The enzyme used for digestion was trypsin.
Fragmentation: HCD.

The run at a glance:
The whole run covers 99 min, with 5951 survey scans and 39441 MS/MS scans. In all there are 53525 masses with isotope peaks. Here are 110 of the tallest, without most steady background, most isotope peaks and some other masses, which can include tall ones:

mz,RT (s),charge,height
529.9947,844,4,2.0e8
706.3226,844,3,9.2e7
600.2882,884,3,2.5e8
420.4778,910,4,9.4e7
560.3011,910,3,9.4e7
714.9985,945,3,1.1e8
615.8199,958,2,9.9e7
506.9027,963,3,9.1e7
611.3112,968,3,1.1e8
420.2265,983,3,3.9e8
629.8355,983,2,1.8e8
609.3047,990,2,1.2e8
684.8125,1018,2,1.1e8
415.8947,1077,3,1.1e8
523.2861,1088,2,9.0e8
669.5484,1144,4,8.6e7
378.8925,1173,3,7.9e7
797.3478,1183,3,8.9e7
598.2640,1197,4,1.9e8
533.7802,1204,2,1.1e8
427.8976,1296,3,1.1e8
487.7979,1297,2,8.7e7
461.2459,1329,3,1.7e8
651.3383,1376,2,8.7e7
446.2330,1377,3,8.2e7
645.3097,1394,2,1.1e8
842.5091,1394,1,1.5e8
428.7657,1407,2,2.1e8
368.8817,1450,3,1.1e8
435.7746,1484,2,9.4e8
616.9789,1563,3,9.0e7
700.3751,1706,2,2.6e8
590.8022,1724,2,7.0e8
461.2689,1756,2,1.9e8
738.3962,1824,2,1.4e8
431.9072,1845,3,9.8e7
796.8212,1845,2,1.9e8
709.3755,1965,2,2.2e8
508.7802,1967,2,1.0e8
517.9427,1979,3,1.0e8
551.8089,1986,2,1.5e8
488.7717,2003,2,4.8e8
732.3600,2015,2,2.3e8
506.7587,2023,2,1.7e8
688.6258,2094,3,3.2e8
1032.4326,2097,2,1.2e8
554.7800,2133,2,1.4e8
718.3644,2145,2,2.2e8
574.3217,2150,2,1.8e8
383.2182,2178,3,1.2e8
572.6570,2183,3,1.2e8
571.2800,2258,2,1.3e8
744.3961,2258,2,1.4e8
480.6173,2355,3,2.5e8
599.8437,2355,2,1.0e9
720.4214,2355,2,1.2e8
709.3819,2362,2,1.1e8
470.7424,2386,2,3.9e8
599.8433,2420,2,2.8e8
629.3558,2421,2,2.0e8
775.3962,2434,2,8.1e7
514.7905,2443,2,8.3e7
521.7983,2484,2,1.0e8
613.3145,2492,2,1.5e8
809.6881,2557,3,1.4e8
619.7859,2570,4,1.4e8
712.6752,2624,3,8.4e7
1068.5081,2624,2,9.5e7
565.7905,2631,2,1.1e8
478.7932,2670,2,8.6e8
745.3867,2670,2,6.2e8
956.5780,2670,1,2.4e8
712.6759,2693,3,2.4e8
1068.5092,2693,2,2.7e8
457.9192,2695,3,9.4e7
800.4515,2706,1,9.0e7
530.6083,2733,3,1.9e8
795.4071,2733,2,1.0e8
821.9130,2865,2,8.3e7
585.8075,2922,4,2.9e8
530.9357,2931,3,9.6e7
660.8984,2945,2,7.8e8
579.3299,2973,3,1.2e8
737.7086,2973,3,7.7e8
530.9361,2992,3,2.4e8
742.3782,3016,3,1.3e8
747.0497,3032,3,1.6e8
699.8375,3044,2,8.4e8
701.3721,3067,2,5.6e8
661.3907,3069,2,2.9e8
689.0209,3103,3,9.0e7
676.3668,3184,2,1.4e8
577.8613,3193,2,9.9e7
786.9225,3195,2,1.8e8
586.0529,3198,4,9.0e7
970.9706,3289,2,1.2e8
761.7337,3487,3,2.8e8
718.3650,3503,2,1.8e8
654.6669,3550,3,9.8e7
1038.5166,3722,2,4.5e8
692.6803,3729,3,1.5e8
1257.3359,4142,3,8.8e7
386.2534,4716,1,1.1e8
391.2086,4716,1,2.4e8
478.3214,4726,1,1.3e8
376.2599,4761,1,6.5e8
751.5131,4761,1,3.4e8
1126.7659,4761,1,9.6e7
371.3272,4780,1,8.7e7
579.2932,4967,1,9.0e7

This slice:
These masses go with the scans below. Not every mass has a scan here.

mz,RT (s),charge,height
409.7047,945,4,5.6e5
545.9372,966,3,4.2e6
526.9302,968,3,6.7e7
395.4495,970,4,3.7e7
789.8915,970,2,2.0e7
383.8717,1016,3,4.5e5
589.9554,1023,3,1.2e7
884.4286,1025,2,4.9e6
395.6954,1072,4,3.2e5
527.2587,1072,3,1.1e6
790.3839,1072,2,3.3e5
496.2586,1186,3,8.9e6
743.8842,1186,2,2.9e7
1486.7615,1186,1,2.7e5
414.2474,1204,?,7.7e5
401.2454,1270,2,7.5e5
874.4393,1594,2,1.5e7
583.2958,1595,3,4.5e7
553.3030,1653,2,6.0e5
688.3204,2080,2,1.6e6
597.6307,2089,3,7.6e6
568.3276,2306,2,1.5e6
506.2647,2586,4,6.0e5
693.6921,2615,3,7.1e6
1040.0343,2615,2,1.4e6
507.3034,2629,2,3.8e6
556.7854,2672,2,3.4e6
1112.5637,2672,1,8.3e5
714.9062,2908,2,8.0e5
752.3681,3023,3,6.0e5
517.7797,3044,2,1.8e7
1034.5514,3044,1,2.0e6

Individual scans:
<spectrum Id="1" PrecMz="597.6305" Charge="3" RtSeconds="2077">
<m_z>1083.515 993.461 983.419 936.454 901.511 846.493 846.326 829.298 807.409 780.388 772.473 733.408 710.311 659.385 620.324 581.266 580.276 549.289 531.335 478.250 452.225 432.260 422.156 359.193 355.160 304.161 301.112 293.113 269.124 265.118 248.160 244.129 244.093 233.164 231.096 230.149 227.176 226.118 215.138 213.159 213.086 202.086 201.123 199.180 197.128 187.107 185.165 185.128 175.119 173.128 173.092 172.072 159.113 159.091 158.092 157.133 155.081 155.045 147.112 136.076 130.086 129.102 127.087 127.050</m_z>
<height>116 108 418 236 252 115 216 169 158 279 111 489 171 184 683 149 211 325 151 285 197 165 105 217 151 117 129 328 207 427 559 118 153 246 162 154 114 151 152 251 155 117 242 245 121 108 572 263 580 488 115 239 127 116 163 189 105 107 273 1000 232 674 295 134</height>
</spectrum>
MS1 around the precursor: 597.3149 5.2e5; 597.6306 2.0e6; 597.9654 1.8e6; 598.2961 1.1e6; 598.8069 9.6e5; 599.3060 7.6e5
Hits:
* K(+43.01)NEGGSDDVIIAATETK (prob. 0.80)
* (+43.01)-KNEGGSDDVIIAATETK (prob. 0.05)
Localization is not certain.
Fragment assignments (best match): 147.112 y1, 248.160 y2, 478.250 y4, 549.289 y5, 620.324 y6, 733.408 y7, 846.493 y8, 846.326 b8, 129.102 y1-H2O, 130.086 y1-NH3, 230.149 y2-H2O, 359.193 y3-H2O, 269.124 b2-NH3, 829.298 b8-NH3, 226.118 internal-AAT-H2O, 244.093 internal-EGG, 244.129 internal-AAT, 301.112 internal-NEG

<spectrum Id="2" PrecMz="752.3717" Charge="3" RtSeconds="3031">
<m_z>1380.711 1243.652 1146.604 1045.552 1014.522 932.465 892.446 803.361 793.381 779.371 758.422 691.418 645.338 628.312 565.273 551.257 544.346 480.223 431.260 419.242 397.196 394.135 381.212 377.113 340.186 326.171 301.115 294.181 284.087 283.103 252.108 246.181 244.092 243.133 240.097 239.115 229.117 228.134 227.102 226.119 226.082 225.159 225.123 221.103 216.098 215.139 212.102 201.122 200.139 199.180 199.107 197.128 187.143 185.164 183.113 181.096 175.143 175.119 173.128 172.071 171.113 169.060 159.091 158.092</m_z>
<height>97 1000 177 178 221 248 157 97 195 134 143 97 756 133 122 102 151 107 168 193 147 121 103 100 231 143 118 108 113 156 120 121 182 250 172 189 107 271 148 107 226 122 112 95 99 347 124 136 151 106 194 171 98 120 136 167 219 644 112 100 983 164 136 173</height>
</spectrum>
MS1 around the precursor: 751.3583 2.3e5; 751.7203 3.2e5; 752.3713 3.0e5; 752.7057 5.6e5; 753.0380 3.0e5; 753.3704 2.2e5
Hits:
* VAVQM(+15.99)NDTHPTLC(+71.04)IPELMR (prob. 0.90)
Fragment assignments: 175.119 y1, 419.242 y3, 645.338 y5, 758.422 y6, 932.465 y7, 1045.552 y8, 1146.604 y9, 1243.652 y10, 1380.711 y11, 171.113 b2, 158.092 y1-NH3, 628.312 y5-NH3, 381.212 b4-NH3, 340.186 internal-IPE, 377.113 internal-M(+15.99)ND

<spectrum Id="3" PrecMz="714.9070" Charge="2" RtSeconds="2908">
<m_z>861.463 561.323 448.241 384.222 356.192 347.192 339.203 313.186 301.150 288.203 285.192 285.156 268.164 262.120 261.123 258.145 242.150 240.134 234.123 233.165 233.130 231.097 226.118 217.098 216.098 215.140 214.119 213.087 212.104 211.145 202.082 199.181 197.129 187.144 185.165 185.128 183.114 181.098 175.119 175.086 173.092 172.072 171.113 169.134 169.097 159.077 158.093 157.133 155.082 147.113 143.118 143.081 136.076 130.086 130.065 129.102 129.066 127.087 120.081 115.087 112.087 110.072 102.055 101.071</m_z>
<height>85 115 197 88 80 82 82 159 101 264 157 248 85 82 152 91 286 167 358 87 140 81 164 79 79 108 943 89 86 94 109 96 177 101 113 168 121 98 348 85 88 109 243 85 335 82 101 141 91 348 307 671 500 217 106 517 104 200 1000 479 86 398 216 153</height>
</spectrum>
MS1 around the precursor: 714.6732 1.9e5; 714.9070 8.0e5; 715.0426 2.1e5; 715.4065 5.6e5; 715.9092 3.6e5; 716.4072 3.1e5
Hits:
* AAAVAALSNVLTAEK (prob. 0.99)
Fragment assignments: 147.113 y1, 347.192 y3, 448.241 y4, 561.323 y5, 861.463 y8, 143.081 b2, 214.119 b3, 313.186 b4, 384.222 b5, 129.102 y1-H2O, 130.086 y1-NH3, 258.145 y2-H2O, 115.087 a2, 285.192 a4, 242.150 internal-AAV, 301.150 internal-SNV, 102.055 Imm-E

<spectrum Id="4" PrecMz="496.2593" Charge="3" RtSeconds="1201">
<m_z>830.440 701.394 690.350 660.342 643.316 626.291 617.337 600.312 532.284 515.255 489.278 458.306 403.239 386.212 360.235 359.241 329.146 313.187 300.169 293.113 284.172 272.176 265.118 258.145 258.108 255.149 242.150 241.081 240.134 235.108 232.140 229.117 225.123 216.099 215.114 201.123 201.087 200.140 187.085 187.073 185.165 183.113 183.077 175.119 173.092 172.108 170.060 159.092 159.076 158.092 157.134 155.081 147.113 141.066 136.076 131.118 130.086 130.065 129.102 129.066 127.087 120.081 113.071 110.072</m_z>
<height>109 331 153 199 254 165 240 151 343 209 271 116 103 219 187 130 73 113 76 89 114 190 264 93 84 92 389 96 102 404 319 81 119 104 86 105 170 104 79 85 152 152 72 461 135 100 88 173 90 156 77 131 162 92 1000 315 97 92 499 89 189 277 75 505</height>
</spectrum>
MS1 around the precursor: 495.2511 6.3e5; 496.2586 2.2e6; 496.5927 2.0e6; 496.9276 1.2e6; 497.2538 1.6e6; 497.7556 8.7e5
Hits:
* IQAEGTNLQEK(+43.01)GR (prob. 0.90)
Fragment assignments: 175.119 y1, 232.140 y2, 403.239 y3, 532.284 y4, 660.342 y5, 242.150 b2, 313.187 b3, 158.092 y1-NH3, 215.114 y2-NH3, 386.212 y3-NH3, 515.255 y4-NH3, 643.316 y5-NH3, 225.123 b2-NH3, 258.108 internal-AEG, 329.146 internal-QAE

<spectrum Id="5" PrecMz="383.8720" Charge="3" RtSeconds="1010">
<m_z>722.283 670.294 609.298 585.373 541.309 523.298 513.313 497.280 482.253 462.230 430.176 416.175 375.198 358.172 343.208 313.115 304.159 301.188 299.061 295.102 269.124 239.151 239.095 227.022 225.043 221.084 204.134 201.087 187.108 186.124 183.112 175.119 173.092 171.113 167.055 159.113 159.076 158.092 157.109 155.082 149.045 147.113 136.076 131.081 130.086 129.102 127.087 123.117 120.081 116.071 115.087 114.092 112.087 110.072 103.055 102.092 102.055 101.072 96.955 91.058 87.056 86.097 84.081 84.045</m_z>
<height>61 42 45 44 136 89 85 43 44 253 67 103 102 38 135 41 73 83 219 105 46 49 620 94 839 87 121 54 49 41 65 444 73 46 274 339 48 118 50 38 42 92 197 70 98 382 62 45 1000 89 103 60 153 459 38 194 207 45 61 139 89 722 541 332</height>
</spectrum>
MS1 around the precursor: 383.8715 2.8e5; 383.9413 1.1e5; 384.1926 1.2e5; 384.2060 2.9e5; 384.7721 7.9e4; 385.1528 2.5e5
Hits:
* SVRPTFSAER (prob. 0.99)
Fragment assignments: 175.119 y1, 304.159 y2, 375.198 y3, 462.230 y4, 609.298 y5, 482.253 y8²⁺, 187.108 b2, 343.208 b3, 541.309 b5, 157.109 y1-H2O, 158.092 y1-NH3, 358.172 y3-NH3, 523.298 b5-H2O, 159.113 a2, 513.313 a5, 84.045 Imm-E-H2O, 102.055 Imm-E, 112.087 Imm-R-NH3, 120.081 Imm-F

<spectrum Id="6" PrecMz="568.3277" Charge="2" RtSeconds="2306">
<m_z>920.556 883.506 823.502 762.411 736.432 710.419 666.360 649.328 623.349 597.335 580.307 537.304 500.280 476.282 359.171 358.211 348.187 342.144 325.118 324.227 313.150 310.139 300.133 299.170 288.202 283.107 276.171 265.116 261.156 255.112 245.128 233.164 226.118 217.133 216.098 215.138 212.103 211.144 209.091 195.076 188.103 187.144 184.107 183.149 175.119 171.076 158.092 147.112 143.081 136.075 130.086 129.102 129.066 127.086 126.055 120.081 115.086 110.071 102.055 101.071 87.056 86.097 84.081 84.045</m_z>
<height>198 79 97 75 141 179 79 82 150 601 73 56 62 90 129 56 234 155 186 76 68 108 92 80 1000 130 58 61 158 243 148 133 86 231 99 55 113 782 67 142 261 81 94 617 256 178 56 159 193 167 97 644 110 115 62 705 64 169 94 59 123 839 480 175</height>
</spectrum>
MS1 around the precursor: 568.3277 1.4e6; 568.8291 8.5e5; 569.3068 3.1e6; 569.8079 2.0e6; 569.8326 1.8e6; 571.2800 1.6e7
Hits:
* NTPLLPPDIR (prob. 0.99)
Fragment assignments: 175.119 y1, 288.202 y2, 500.280 y4, 597.335 y5, 299.170 y5²⁺, 710.419 y6, 823.502 y7, 920.556 y8, 216.098 b2, 313.150 b3, 158.092 y1-NH3, 580.307 y5-NH3, 87.056 a1, 188.103 a2, 310.139 internal-PPD, 324.227 internal-PLL, 86.097 Imm-L/I

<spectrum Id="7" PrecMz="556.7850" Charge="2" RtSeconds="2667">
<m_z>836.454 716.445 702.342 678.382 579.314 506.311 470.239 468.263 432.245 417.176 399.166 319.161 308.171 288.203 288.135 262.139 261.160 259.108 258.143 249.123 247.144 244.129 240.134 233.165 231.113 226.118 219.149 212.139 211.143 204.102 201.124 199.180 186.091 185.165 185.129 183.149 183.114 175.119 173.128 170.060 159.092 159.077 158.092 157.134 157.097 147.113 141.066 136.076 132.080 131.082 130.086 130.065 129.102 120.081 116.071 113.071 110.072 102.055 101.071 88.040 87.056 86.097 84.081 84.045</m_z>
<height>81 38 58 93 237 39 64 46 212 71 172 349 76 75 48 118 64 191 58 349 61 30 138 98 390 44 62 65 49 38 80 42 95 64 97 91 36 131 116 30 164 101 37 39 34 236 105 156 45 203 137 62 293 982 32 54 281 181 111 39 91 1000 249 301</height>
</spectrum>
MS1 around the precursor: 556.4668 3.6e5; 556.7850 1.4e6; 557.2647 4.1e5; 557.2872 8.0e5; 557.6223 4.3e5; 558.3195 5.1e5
Hits:
* EFGTVFLGDK (prob. 0.99)
Fragment assignments: 147.113 y1, 262.139 y2, 319.161 y3, 432.245 y4, 579.314 y5, 678.382 y6, 836.454 y8, 129.102 y1-H2O, 130.086 y1-NH3, 244.129 y2-H2O, 259.108 b2-H2O, 417.176 b4-H2O, 102.055 a1, 249.123 a2, 131.082 internal-GT-CO, 141.066 internal-GT-H2O, 159.077 internal-GT, 173.128 internal-TV-CO, 183.114 internal-TV-H2O, 201.124 internal-TV, 219.149 internal-VF-CO, 233.165 internal-FL-CO, 240.134 internal-GTV-H2O, 247.144 internal-VF, 258.143 internal-GTV, 261.160 internal-FL, 84.045 Imm-E-H2O, 84.081 Imm-K-NH3, 86.097 Imm-L/I, 88.040 Imm-D, 120.081 Imm-F

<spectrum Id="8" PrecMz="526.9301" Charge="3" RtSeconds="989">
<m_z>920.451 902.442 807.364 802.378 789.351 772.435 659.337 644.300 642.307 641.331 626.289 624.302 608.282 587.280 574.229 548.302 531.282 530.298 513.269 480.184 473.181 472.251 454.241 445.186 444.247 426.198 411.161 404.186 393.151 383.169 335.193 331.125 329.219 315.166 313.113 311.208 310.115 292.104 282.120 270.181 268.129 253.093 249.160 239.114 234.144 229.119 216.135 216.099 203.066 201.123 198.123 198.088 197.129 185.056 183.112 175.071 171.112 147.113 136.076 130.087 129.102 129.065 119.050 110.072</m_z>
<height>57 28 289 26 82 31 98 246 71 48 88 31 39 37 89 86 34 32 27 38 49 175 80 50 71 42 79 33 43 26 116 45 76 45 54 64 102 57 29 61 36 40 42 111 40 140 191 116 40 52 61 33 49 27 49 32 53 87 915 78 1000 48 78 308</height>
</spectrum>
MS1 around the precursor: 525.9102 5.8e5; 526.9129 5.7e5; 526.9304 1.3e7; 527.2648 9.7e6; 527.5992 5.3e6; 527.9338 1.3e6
Hits:
* SKLDSQIYGDHTSK (prob. 0.99)
Fragment assignments: 147.113 y1, 234.144 y2, 335.193 y3, 472.251 y4, 587.280 y5, 644.300 y6, 807.364 y7, 404.186 y7²⁺, 920.451 y8, 216.135 b2, 329.219 b3, 444.247 b4, 531.282 b5, 659.337 b6, 129.102 y1-H2O, 130.087 y1-NH3, 454.241 y4-H2O, 626.289 y6-H2O, 789.351 y7-H2O, 902.442 y8-H2O, 198.123 b2-H2O, 311.208 b3-H2O, 513.269 b5-H2O, 641.331 b6-H2O, 642.307 b6-NH3, 175.071 internal-DS-CO, 185.056 internal-DS-H2O, 198.088 internal-SQ-H2O, 201.123 internal-LD-CO, 203.066 internal-DS, 216.099 internal-SQ, 229.119 internal-LD, 239.114 internal-HT, 253.093 internal-DH, 310.115 internal-GDH, 313.113 internal-DSQ-H2O, 331.125 internal-DSQ, 411.161 internal-GDHT, 473.181 internal-YGDH, 110.072 Imm-H, 136.076 Imm-Y

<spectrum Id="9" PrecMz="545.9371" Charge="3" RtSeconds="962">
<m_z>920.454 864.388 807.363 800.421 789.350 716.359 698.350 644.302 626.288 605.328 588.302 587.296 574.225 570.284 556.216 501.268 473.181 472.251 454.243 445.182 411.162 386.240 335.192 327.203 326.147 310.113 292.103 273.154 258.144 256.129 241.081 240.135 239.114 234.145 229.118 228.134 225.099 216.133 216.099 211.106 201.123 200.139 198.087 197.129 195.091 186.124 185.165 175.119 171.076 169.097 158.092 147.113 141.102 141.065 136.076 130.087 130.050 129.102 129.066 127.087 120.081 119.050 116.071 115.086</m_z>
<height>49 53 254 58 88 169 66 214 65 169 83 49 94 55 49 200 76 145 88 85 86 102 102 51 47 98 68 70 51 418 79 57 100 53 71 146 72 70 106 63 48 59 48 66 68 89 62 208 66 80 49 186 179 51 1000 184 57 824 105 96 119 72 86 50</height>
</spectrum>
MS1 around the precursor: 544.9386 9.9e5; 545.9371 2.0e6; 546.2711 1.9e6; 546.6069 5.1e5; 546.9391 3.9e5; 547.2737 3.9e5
Hits:
* (+57.02)-SKLDSQIYGDHTSK (prob. 0.40)
* SK(+57.02)LDSQIYGDHTSK (prob. 0.35)
Localization is not certain.
Fragment assignments (best match): 147.113 y1, 234.145 y2, 335.192 y3, 472.251 y4, 644.302 y6, 807.363 y7, 920.454 y8, 273.154 b2, 386.240 b3, 501.268 b4, 588.302 b5, 716.359 b6, 129.102 y1-H2O, 130.087 y1-NH3, 216.133 y2-H2O, 454.243 y4-H2O, 626.288 y6-H2O, 789.350 y7-H2O, 256.129 b2-NH3, 570.284 b5-H2O, 698.350 b6-H2O, 198.087 internal-SQ-H2O, 201.123 internal-LD-CO, 216.099 internal-SQ, 229.118 internal-LD, 239.114 internal-HT, 310.113 internal-GDH, 326.147 internal-HTS, 411.162 internal-GDHT, 473.181 internal-YGDH, 136.076 Imm-Y

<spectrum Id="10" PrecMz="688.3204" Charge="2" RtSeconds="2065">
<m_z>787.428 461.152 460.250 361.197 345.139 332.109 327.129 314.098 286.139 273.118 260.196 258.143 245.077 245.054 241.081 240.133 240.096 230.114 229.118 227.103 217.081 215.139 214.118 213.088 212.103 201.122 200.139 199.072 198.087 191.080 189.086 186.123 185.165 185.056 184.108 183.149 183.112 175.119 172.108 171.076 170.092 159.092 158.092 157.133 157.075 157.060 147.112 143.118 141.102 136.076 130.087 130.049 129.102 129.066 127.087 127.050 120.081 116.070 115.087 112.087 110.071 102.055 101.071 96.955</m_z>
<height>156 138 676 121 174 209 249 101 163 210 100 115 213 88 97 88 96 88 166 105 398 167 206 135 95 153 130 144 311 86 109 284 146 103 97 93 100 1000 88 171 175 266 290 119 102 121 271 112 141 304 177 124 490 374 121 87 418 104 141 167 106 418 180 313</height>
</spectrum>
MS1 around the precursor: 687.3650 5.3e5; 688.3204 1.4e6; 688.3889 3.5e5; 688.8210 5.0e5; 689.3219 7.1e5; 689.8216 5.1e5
Hits:
* TDDEQVIDGLDR (prob. 0.99)
Fragment assignments: 175.119 y1, 460.250 y4, 787.428 y7, 217.081 b2, 332.109 b3, 461.152 b4, 158.092 y1-NH3, 273.118 y2-NH3, 199.072 b2-H2O, 314.098 b3-H2O, 189.086 a2, 286.139 internal-IDG, 101.071 Imm-Q, 102.055 Imm-E, 112.087 Imm-R-NH3

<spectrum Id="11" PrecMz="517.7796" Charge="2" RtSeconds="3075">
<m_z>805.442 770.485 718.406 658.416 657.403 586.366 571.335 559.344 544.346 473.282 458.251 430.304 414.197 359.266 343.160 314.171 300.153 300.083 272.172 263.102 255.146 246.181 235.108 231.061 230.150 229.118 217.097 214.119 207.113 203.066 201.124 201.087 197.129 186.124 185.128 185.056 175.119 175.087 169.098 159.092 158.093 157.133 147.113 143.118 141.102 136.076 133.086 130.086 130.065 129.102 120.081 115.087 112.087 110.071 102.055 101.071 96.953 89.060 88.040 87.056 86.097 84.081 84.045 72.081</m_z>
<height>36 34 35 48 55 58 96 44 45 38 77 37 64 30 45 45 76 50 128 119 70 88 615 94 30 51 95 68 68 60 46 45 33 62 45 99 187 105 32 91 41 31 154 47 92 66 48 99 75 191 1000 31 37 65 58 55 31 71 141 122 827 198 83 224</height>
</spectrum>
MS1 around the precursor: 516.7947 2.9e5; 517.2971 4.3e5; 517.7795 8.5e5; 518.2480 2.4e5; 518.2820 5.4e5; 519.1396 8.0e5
Hits:
* DFNVEALVK (prob. 0.99)
Fragment assignments: 147.113 y1, 246.181 y2, 359.266 y3, 430.304 y4, 559.344 y5, 658.416 y6, 263.102 b2, 129.102 y1-H2O, 130.086 y1-NH3, 88.040 a1, 235.108 a2, 157.133 internal-AL-CO, 185.128 internal-AL, 186.124 internal-NV-CO, 201.087 internal-EA, 201.124 internal-VE-CO, 214.119 internal-NV, 229.118 internal-VE, 314.171 internal-EAL, 343.160 internal-NVE, 414.197 internal-NVEA, 72.081 Imm-V, 84.045 Imm-E-H2O, 84.081 Imm-K-NH3, 86.097 Imm-L/I, 87.056 Imm-N, 102.055 Imm-E, 120.081 Imm-F

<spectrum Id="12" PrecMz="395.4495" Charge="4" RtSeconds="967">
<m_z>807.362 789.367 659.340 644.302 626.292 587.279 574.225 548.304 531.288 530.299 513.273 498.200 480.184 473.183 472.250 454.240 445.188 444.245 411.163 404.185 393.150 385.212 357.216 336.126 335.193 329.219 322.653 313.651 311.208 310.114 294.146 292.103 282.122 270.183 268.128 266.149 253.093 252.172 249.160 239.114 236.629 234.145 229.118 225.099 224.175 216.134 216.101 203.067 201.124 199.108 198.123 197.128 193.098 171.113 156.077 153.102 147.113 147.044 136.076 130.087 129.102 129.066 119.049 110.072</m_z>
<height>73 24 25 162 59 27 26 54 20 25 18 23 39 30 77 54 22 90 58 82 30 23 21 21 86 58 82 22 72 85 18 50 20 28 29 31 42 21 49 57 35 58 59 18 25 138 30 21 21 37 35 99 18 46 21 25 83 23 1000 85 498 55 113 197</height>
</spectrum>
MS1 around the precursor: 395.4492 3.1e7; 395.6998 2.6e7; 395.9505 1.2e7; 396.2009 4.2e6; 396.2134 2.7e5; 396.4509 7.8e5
The same neutral mass as scan 8, in a different charge state and at about the same time. Recurring here: scan 8's y1, y2, y3, y4, y5, y6, y7 and y7²⁺.
Hits:
* SKLDSQIYGDHTSK (prob. 0.99)
Fragment assignments: 147.113 y1, 234.145 y2, 335.193 y3, 472.250 y4, 236.629 y4²⁺, 587.279 y5, 294.146 y5²⁺, 644.302 y6, 322.653 y6²⁺, 807.362 y7, 404.185 y7²⁺, 216.134 b2, 329.219 b3, 444.245 b4, 659.340 b6, 129.102 y1-H2O, 130.087 y1-NH3, 454.240 y4-H2O, 626.292 y6-H2O, 313.651 y6-H2O²⁺, 198.123 b2-H2O, 199.108 b2-NH3, 311.208 b3-H2O, 201.124 internal-LD-CO, 203.067 internal-DS, 225.099 internal-DH-CO, 229.118 internal-LD, 239.114 internal-HT, 253.093 internal-DH, 310.114 internal-GDH, 357.216 internal-KLD, 411.163 internal-GDHT, 110.072 Imm-H, 136.076 Imm-Y

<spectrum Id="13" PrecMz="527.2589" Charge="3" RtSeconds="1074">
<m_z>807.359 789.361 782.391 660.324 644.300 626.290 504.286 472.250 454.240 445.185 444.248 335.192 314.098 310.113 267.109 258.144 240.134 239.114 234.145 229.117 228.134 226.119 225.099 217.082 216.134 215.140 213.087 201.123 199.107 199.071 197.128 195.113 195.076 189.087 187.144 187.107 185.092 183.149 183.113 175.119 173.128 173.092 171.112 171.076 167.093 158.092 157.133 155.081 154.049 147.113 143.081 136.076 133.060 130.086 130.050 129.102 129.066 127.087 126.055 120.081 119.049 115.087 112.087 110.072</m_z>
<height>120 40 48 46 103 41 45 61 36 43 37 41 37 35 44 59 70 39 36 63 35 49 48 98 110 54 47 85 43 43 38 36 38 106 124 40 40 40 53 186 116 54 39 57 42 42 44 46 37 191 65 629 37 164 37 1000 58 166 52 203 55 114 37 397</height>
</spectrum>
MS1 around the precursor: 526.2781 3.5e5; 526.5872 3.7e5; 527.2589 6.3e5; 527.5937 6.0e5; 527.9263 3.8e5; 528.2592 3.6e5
Relative to scan 12, the neutral mass is about 0.99 Da heavier. The peaks in common include that scan's b2, b4, y1, y2, y3, y4, y6 and y7. Moved by the same mass: that scan's b6 to 660.324.
Hits:
* SKLDSQ(+0.98)IYGDHTSK (prob. 0.95)
Fragment assignments: 147.113 y1, 234.145 y2, 335.192 y3, 472.250 y4, 644.300 y6, 807.359 y7, 216.134 b2, 444.248 b4, 660.324 b6, 129.102 y1-H2O, 130.086 y1-NH3, 454.240 y4-H2O, 789.361 y7-H2O, 199.107 b2-NH3, 310.113 internal-GDH, 110.072 Imm-H, 136.076 Imm-Y

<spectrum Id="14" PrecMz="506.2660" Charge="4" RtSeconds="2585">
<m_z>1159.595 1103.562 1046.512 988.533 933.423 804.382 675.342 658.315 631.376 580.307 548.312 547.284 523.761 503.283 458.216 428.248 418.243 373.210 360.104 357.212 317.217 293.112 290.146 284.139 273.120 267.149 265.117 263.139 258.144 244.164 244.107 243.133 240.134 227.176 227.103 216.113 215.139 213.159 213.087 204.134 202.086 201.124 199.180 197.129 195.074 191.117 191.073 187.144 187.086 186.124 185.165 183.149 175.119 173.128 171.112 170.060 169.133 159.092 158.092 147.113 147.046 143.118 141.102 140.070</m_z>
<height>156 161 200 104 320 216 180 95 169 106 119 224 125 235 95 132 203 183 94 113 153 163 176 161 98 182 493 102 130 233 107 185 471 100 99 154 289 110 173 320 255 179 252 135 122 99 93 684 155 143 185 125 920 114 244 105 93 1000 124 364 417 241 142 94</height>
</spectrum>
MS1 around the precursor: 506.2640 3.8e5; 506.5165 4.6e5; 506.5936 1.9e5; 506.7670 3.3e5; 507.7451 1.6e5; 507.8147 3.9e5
Hits:
* YETIEKVLLEEQEKDR (prob. 0.99)
Fragment assignments: 175.119 y1, 290.146 y2, 418.243 y3, 547.284 y4, 675.342 y5, 804.382 y6, 933.423 y7, 1046.512 y8, 523.761 y8²⁺, 1159.595 y9, 580.307 y9²⁺, 293.112 b2, 158.092 y1-NH3, 273.120 y2-NH3, 658.315 y5-NH3, 458.216 y7-H2O²⁺, 265.117 a2, 357.212 internal-EKV
Likely co-fragmented peptide: LGGWDDEIKGELGK, charge 3, m/z 506.26; its peaks: 147.113 y1, 171.112 b2, 204.134 y2, 317.217 y3, 503.283 y5, 631.376 y6, 988.533 y9, 1103.562 y10

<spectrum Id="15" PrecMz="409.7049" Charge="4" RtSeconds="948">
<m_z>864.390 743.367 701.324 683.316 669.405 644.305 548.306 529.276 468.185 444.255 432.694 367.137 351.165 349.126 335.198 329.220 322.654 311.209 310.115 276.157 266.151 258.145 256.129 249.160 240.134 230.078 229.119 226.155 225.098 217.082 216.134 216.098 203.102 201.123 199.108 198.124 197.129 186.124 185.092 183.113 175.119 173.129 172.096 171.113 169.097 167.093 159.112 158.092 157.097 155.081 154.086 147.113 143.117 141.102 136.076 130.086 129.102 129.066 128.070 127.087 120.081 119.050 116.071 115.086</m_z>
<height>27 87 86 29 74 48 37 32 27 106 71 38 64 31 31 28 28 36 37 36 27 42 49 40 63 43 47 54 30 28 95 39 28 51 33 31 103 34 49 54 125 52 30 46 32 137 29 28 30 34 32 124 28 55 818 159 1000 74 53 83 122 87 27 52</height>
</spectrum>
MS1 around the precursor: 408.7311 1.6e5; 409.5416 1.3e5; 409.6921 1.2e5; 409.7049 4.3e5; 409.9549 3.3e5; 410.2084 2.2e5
Compared with scan 12, this peptide measures about 57.02 Da heavier. The peaks in common include that scan's b2, b3, y1 and y3. Moved by the same mass, divided by the ion's charge: that scan's y4 to 529.276, y5 to 644.305, y5²⁺ to 322.654, y6 to 701.324, y6²⁺ to 351.165.
Hits:
* SKLDSQIYGDH(+57.02)TSK (prob. 0.75)
Fragment assignments: 147.113 y1, 335.198 y3, 529.276 y4, 644.305 y5, 322.654 y5²⁺, 701.324 y6, 351.165 y6²⁺, 864.390 y7, 432.694 y7²⁺, 216.134 b2, 329.220 b3, 129.102 y1-H2O, 130.086 y1-NH3, 683.316 y6-H2O, 198.124 b2-H2O, 199.108 b2-NH3, 311.209 b3-H2O, 367.137 internal-GDH(+57.02), 468.185 internal-GDH(+57.02)T, 136.076 Imm-Y

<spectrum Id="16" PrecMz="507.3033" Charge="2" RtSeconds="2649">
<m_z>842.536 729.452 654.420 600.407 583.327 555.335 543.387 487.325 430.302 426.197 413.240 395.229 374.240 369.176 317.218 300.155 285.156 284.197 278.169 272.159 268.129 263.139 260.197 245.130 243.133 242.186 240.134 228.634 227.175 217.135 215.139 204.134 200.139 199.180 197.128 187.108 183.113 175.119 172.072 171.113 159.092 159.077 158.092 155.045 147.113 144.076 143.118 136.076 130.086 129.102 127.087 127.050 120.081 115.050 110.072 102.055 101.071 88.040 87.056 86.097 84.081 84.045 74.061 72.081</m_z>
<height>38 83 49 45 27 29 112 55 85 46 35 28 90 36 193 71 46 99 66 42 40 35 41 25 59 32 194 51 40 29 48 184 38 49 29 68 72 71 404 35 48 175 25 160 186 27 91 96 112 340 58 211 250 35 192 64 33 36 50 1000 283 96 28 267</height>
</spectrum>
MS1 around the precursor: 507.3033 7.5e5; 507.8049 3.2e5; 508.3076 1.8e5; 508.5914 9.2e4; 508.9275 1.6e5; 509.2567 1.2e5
Hits:
* EIGLGNLGLK (prob. 0.99)
Fragment assignments: 147.113 y1, 260.197 y2, 317.218 y3, 430.302 y4, 243.133 b2, 300.155 b3, 413.240 b4, 129.102 y1-H2O, 130.086 y1-NH3, 242.186 y2-H2O, 395.229 b4-H2O, 102.055 a1, 215.139 a2, 272.159 a3, 284.197 internal-IGL, 285.156 internal-LGN, 84.045 Imm-E-H2O, 84.081 Imm-K-NH3, 86.097 Imm-L/I, 87.056 Imm-N

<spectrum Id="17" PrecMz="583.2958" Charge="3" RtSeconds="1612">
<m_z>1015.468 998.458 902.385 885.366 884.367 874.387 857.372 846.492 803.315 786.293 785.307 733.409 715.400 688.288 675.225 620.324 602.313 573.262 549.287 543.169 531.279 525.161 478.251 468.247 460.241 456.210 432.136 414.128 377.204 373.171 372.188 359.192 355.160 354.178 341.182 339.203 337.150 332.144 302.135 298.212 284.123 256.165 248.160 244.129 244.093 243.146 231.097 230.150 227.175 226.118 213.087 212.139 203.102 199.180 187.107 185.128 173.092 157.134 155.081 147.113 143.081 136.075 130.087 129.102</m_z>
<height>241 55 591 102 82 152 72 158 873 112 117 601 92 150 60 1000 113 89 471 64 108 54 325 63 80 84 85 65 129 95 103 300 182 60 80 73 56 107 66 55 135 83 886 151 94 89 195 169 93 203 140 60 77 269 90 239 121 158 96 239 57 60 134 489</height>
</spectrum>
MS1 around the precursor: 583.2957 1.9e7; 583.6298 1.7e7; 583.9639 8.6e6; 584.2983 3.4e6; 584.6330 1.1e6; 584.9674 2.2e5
Hits:
* KNEGGSDDVIIAATETK (prob. 0.99)
Fragment assignments: 147.113 y1, 248.160 y2, 377.204 y3, 478.251 y4, 549.287 y5, 620.324 y6, 733.409 y7, 846.492 y8, 243.146 b2, 372.188 b3, 573.262 b6, 688.288 b7, 803.315 b8, 902.385 b9, 1015.468 b10, 129.102 y1-H2O, 130.087 y1-NH3, 230.150 y2-H2O, 359.192 y3-H2O, 460.241 y4-H2O, 531.279 y5-H2O, 602.313 y6-H2O, 715.400 y7-H2O, 226.118 b2-NH3, 354.178 b3-H2O, 355.160 b3-NH3, 785.307 b8-H2O, 786.293 b8-NH3, 884.367 b9-H2O, 885.366 b9-NH3, 874.387 a9, 143.081 internal-AA, 155.081 internal-AT-H2O, 157.134 internal-IA-CO, 173.092 internal-AT, 185.128 internal-IA, 199.180 internal-II-CO, 203.102 internal-TE-CO, 213.087 internal-TE-H2O, 227.175 internal-II, 231.097 internal-TE, 244.093 internal-NE, 244.129 internal-AAT, 256.165 internal-IAA, 284.123 internal-ATE-H2O, 298.212 internal-IIA, 302.135 internal-ATE, 332.144 internal-TET, 373.171 internal-AATE

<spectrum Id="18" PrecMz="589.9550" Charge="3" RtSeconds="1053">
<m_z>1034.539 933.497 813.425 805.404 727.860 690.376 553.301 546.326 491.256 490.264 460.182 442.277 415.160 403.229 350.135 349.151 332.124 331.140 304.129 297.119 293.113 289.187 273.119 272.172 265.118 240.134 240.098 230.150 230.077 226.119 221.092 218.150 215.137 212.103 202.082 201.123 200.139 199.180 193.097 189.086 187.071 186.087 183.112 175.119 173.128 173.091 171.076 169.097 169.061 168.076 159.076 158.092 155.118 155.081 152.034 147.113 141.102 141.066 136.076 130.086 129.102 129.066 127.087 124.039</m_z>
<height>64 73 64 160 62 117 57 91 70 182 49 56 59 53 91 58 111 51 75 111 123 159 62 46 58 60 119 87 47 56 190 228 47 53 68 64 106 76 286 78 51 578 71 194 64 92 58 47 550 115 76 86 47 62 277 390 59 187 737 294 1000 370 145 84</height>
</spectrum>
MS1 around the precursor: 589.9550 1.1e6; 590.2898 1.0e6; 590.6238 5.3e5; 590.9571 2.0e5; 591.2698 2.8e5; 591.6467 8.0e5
Hits:
* GQQGYEATKDTVSNAAK (prob. 0.99)
Fragment assignments: 147.113 y1, 218.150 y2, 289.187 y3, 403.229 y4, 490.264 y5, 690.376 y7, 805.404 y8, 933.497 y9, 1034.539 y10, 553.301 y11²⁺, 727.860 y14²⁺, 186.087 b2, 129.102 y1-H2O, 130.086 y1-NH3, 200.139 y2-H2O, 201.123 y2-NH3, 168.076 b2-H2O, 169.061 b2-NH3, 297.119 b3-NH3, 158.092 a2, 155.081 internal-AT-H2O, 173.091 internal-AT, 193.097 internal-GY-CO, 202.082 internal-SN, 221.092 internal-GY, 230.150 internal-TK, 265.118 internal-YE-CO, 273.119 internal-SNA, 293.113 internal-YE, 332.124 internal-GYE-H2O, 349.151 internal-QGY, 350.135 internal-GYE, 136.076 Imm-Y

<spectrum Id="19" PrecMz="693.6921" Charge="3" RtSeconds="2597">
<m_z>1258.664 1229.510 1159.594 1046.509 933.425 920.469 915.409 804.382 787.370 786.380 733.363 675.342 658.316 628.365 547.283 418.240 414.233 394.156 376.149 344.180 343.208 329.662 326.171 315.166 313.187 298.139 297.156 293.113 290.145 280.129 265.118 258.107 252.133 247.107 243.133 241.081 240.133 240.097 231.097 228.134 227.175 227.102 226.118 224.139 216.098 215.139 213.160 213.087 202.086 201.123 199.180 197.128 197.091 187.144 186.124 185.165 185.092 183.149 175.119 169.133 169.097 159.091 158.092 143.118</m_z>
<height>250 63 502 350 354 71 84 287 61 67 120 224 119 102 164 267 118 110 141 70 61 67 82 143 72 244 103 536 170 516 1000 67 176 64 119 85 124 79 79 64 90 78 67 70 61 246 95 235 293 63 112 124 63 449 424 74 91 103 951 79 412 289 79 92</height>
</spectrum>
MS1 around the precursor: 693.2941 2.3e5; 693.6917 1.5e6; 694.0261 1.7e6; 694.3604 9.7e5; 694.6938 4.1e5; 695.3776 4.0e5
Compared with scan 14, the neutral mass is about 57.02 Da heavier. Recurring here: scan 14's y2, y3, y4, y5, y6, y7, y8 and y9.
Hits:
* YETIEK(+57.02)VLLEEQEKDR (prob. 0.65)
* YETIE(+57.02)KVLLEEQEKDR (prob. 0.05)
Localization is not certain.
Fragment assignments (best match): 175.119 y1, 290.145 y2, 418.240 y3, 547.283 y4, 675.342 y5, 804.382 y6, 933.425 y7, 1046.509 y8, 1159.594 y9, 1258.664 y10, 293.113 b2, 394.156 b3, 920.469 b7, 158.092 y1-NH3, 658.316 y5-NH3, 329.662 y5-NH3²⁺, 786.380 y6-H2O, 915.409 y7-H2O, 376.149 b3-H2O, 265.118 a2, 185.165 internal-VL-CO, 187.144 internal-TI-CO, 197.128 internal-TI-H2O, 199.180 internal-LL-CO, 213.087 internal-ET-H2O, 213.160 internal-VL, 215.139 internal-TI, 227.175 internal-LL, 231.097 internal-ET, 240.097 internal-EQ-H2O, 243.133 internal-IE, 258.107 internal-EQ, 297.156 internal-EK(+57.02)-H2O, 315.166 internal-EK(+57.02), 326.171 internal-ETI-H2O, 344.180 internal-ETI, 414.233 internal-EK(+57.02)V

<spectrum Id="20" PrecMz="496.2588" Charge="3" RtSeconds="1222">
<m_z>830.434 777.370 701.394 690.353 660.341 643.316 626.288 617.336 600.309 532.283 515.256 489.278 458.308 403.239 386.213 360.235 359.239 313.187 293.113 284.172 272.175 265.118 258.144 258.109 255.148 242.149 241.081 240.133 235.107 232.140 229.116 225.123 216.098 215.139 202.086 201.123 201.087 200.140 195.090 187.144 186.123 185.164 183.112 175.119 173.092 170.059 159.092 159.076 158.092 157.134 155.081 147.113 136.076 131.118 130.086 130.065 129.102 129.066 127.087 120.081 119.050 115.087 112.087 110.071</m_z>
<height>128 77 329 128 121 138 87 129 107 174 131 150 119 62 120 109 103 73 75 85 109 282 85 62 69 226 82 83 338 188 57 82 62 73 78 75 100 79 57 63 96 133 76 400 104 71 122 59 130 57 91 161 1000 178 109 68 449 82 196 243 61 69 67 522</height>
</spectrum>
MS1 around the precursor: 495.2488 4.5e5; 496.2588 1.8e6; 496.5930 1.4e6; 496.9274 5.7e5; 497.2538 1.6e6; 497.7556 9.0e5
Same precursor as scan 4 and at about the same time. Recurring here: scan 4's b2, b3, y1, y2, y3, y4 and y5.
Hits:
* IQAEGTNLQEK(+43.01)GR (prob. 0.90)
Fragment assignments: 175.119 y1, 232.140 y2, 403.239 y3, 532.283 y4, 660.341 y5, 242.149 b2, 313.187 b3, 158.092 y1-NH3, 386.213 y3-NH3, 515.256 y4-NH3, 643.316 y5-NH3, 225.123 b2-NH3, 258.109 internal-AEG, 112.087 Imm-R-NH3

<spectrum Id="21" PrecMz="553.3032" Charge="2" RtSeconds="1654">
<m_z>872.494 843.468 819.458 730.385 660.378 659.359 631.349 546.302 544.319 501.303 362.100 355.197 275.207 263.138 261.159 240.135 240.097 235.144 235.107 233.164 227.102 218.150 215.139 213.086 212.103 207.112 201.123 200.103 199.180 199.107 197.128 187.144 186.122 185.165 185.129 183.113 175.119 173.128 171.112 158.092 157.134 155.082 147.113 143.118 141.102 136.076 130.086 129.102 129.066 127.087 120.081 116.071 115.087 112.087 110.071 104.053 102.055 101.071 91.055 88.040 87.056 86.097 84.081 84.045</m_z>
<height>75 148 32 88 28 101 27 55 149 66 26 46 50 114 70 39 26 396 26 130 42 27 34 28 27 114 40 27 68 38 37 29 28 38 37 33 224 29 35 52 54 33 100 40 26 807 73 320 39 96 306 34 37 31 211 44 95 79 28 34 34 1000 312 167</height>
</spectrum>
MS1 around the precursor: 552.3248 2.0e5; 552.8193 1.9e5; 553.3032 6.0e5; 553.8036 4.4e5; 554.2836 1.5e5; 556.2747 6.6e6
Hits:
* YVLADAQVAR (prob. 0.99)
Fragment assignments: 175.119 y1, 544.319 y5, 730.385 y7, 843.468 y8, 263.138 b2, 158.092 y1-NH3, 235.144 a2, 143.118 internal-VA-CO, 157.134 internal-LA-CO, 171.112 internal-VA, 185.129 internal-LA, 200.103 internal-AQ, 84.045 Imm-Q-NH3, 86.097 Imm-L/I, 88.040 Imm-D, 101.071 Imm-Q, 112.087 Imm-R-NH3, 136.076 Imm-Y

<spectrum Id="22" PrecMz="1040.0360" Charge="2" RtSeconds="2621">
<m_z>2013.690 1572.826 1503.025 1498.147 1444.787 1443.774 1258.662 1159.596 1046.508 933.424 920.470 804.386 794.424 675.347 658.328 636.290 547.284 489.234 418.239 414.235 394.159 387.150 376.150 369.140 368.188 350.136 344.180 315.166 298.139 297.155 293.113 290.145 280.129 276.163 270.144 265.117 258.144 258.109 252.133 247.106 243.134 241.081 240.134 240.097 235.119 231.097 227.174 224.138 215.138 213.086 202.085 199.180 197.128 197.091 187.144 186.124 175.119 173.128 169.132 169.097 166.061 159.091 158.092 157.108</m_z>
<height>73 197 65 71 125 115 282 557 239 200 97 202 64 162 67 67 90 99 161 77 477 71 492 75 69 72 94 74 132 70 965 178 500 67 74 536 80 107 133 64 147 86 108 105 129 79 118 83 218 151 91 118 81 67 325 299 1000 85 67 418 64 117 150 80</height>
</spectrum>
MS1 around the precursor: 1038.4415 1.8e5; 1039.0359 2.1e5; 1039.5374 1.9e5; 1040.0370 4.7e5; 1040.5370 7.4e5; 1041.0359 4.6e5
Compared with scan 14, the neutral mass is about 57.02 Da heavier. Recurring here: that scan's y2, y3, y4, y5, y6, y7, y8 and y9.
Hits:
* YETIEK(+57.02)VLLEEQEKDR (prob. 0.75)
Fragment assignments: 175.119 y1, 290.145 y2, 418.239 y3, 547.284 y4, 675.347 y5, 804.386 y6, 933.424 y7, 1046.508 y8, 1159.596 y9, 1258.662 y10, 1443.774 y11, 1572.826 y12, 293.113 b2, 394.159 b3, 636.290 b5, 920.470 b7, 157.108 y1-H2O, 158.092 y1-NH3, 376.150 b3-H2O, 489.234 b4-H2O, 265.117 a2, 187.144 internal-TI-CO, 197.128 internal-TI-H2O, 199.180 internal-LL-CO, 213.086 internal-ET-H2O, 215.138 internal-TI, 227.174 internal-LL, 231.097 internal-ET, 240.097 internal-EQ-H2O, 240.134 internal-EK-H2O, 243.134 internal-IE, 258.109 internal-EQ, 258.144 internal-EK, 297.155 internal-EK(+57.02)-H2O, 315.166 internal-EK(+57.02), 344.180 internal-ETI, 369.140 internal-EEQ-H2O, 387.150 internal-EEQ, 414.235 internal-EK(+57.02)V, 1444.787 y11 13C

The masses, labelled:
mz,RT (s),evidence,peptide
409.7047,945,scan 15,SKLDSQIYGDH(+57.02)TSK (uncertain)
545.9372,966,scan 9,(+57.02)-SKLDSQIYGDHTSK (only a guess)
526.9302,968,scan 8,SKLDSQIYGDHTSK
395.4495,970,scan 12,SKLDSQIYGDHTSK
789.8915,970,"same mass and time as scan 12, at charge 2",SKLDSQIYGDHTSK
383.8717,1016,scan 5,SVRPTFSAER
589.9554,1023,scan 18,GQQGYEATKDTVSNAAK
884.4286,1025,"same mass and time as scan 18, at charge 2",GQQGYEATKDTVSNAAK
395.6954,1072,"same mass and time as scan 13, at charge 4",SKLDSQ(+0.98)IYGDHTSK
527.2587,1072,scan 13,SKLDSQ(+0.98)IYGDHTSK
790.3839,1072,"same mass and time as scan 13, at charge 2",SKLDSQ(+0.98)IYGDHTSK
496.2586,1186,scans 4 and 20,IQAEGTNLQEK(+43.01)GR
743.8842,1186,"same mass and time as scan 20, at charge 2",IQAEGTNLQEK(+43.01)GR
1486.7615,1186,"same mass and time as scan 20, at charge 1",IQAEGTNLQEK(+43.01)GR
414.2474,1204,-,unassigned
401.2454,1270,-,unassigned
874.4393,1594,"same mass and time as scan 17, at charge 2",KNEGGSDDVIIAATETK
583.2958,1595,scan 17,KNEGGSDDVIIAATETK
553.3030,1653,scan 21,YVLADAQVAR
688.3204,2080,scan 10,TDDEQVIDGLDR
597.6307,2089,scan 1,K(+43.01)NEGGSDDVIIAATETK (site uncertain)
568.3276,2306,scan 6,NTPLLPPDIR
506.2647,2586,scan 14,YETIEKVLLEEQEKDR
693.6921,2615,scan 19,YETIEK(+57.02)VLLEEQEKDR (uncertain)
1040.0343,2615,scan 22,YETIEK(+57.02)VLLEEQEKDR (uncertain)
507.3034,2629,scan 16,EIGLGNLGLK
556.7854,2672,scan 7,EFGTVFLGDK
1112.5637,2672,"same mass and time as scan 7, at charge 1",EFGTVFLGDK
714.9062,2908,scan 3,AAAVAALSNVLTAEK
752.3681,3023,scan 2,VAVQM(+15.99)NDTHPTLC(+71.04)IPELMR
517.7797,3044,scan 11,DFNVEALVK
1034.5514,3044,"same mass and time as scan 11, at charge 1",DFNVEALVK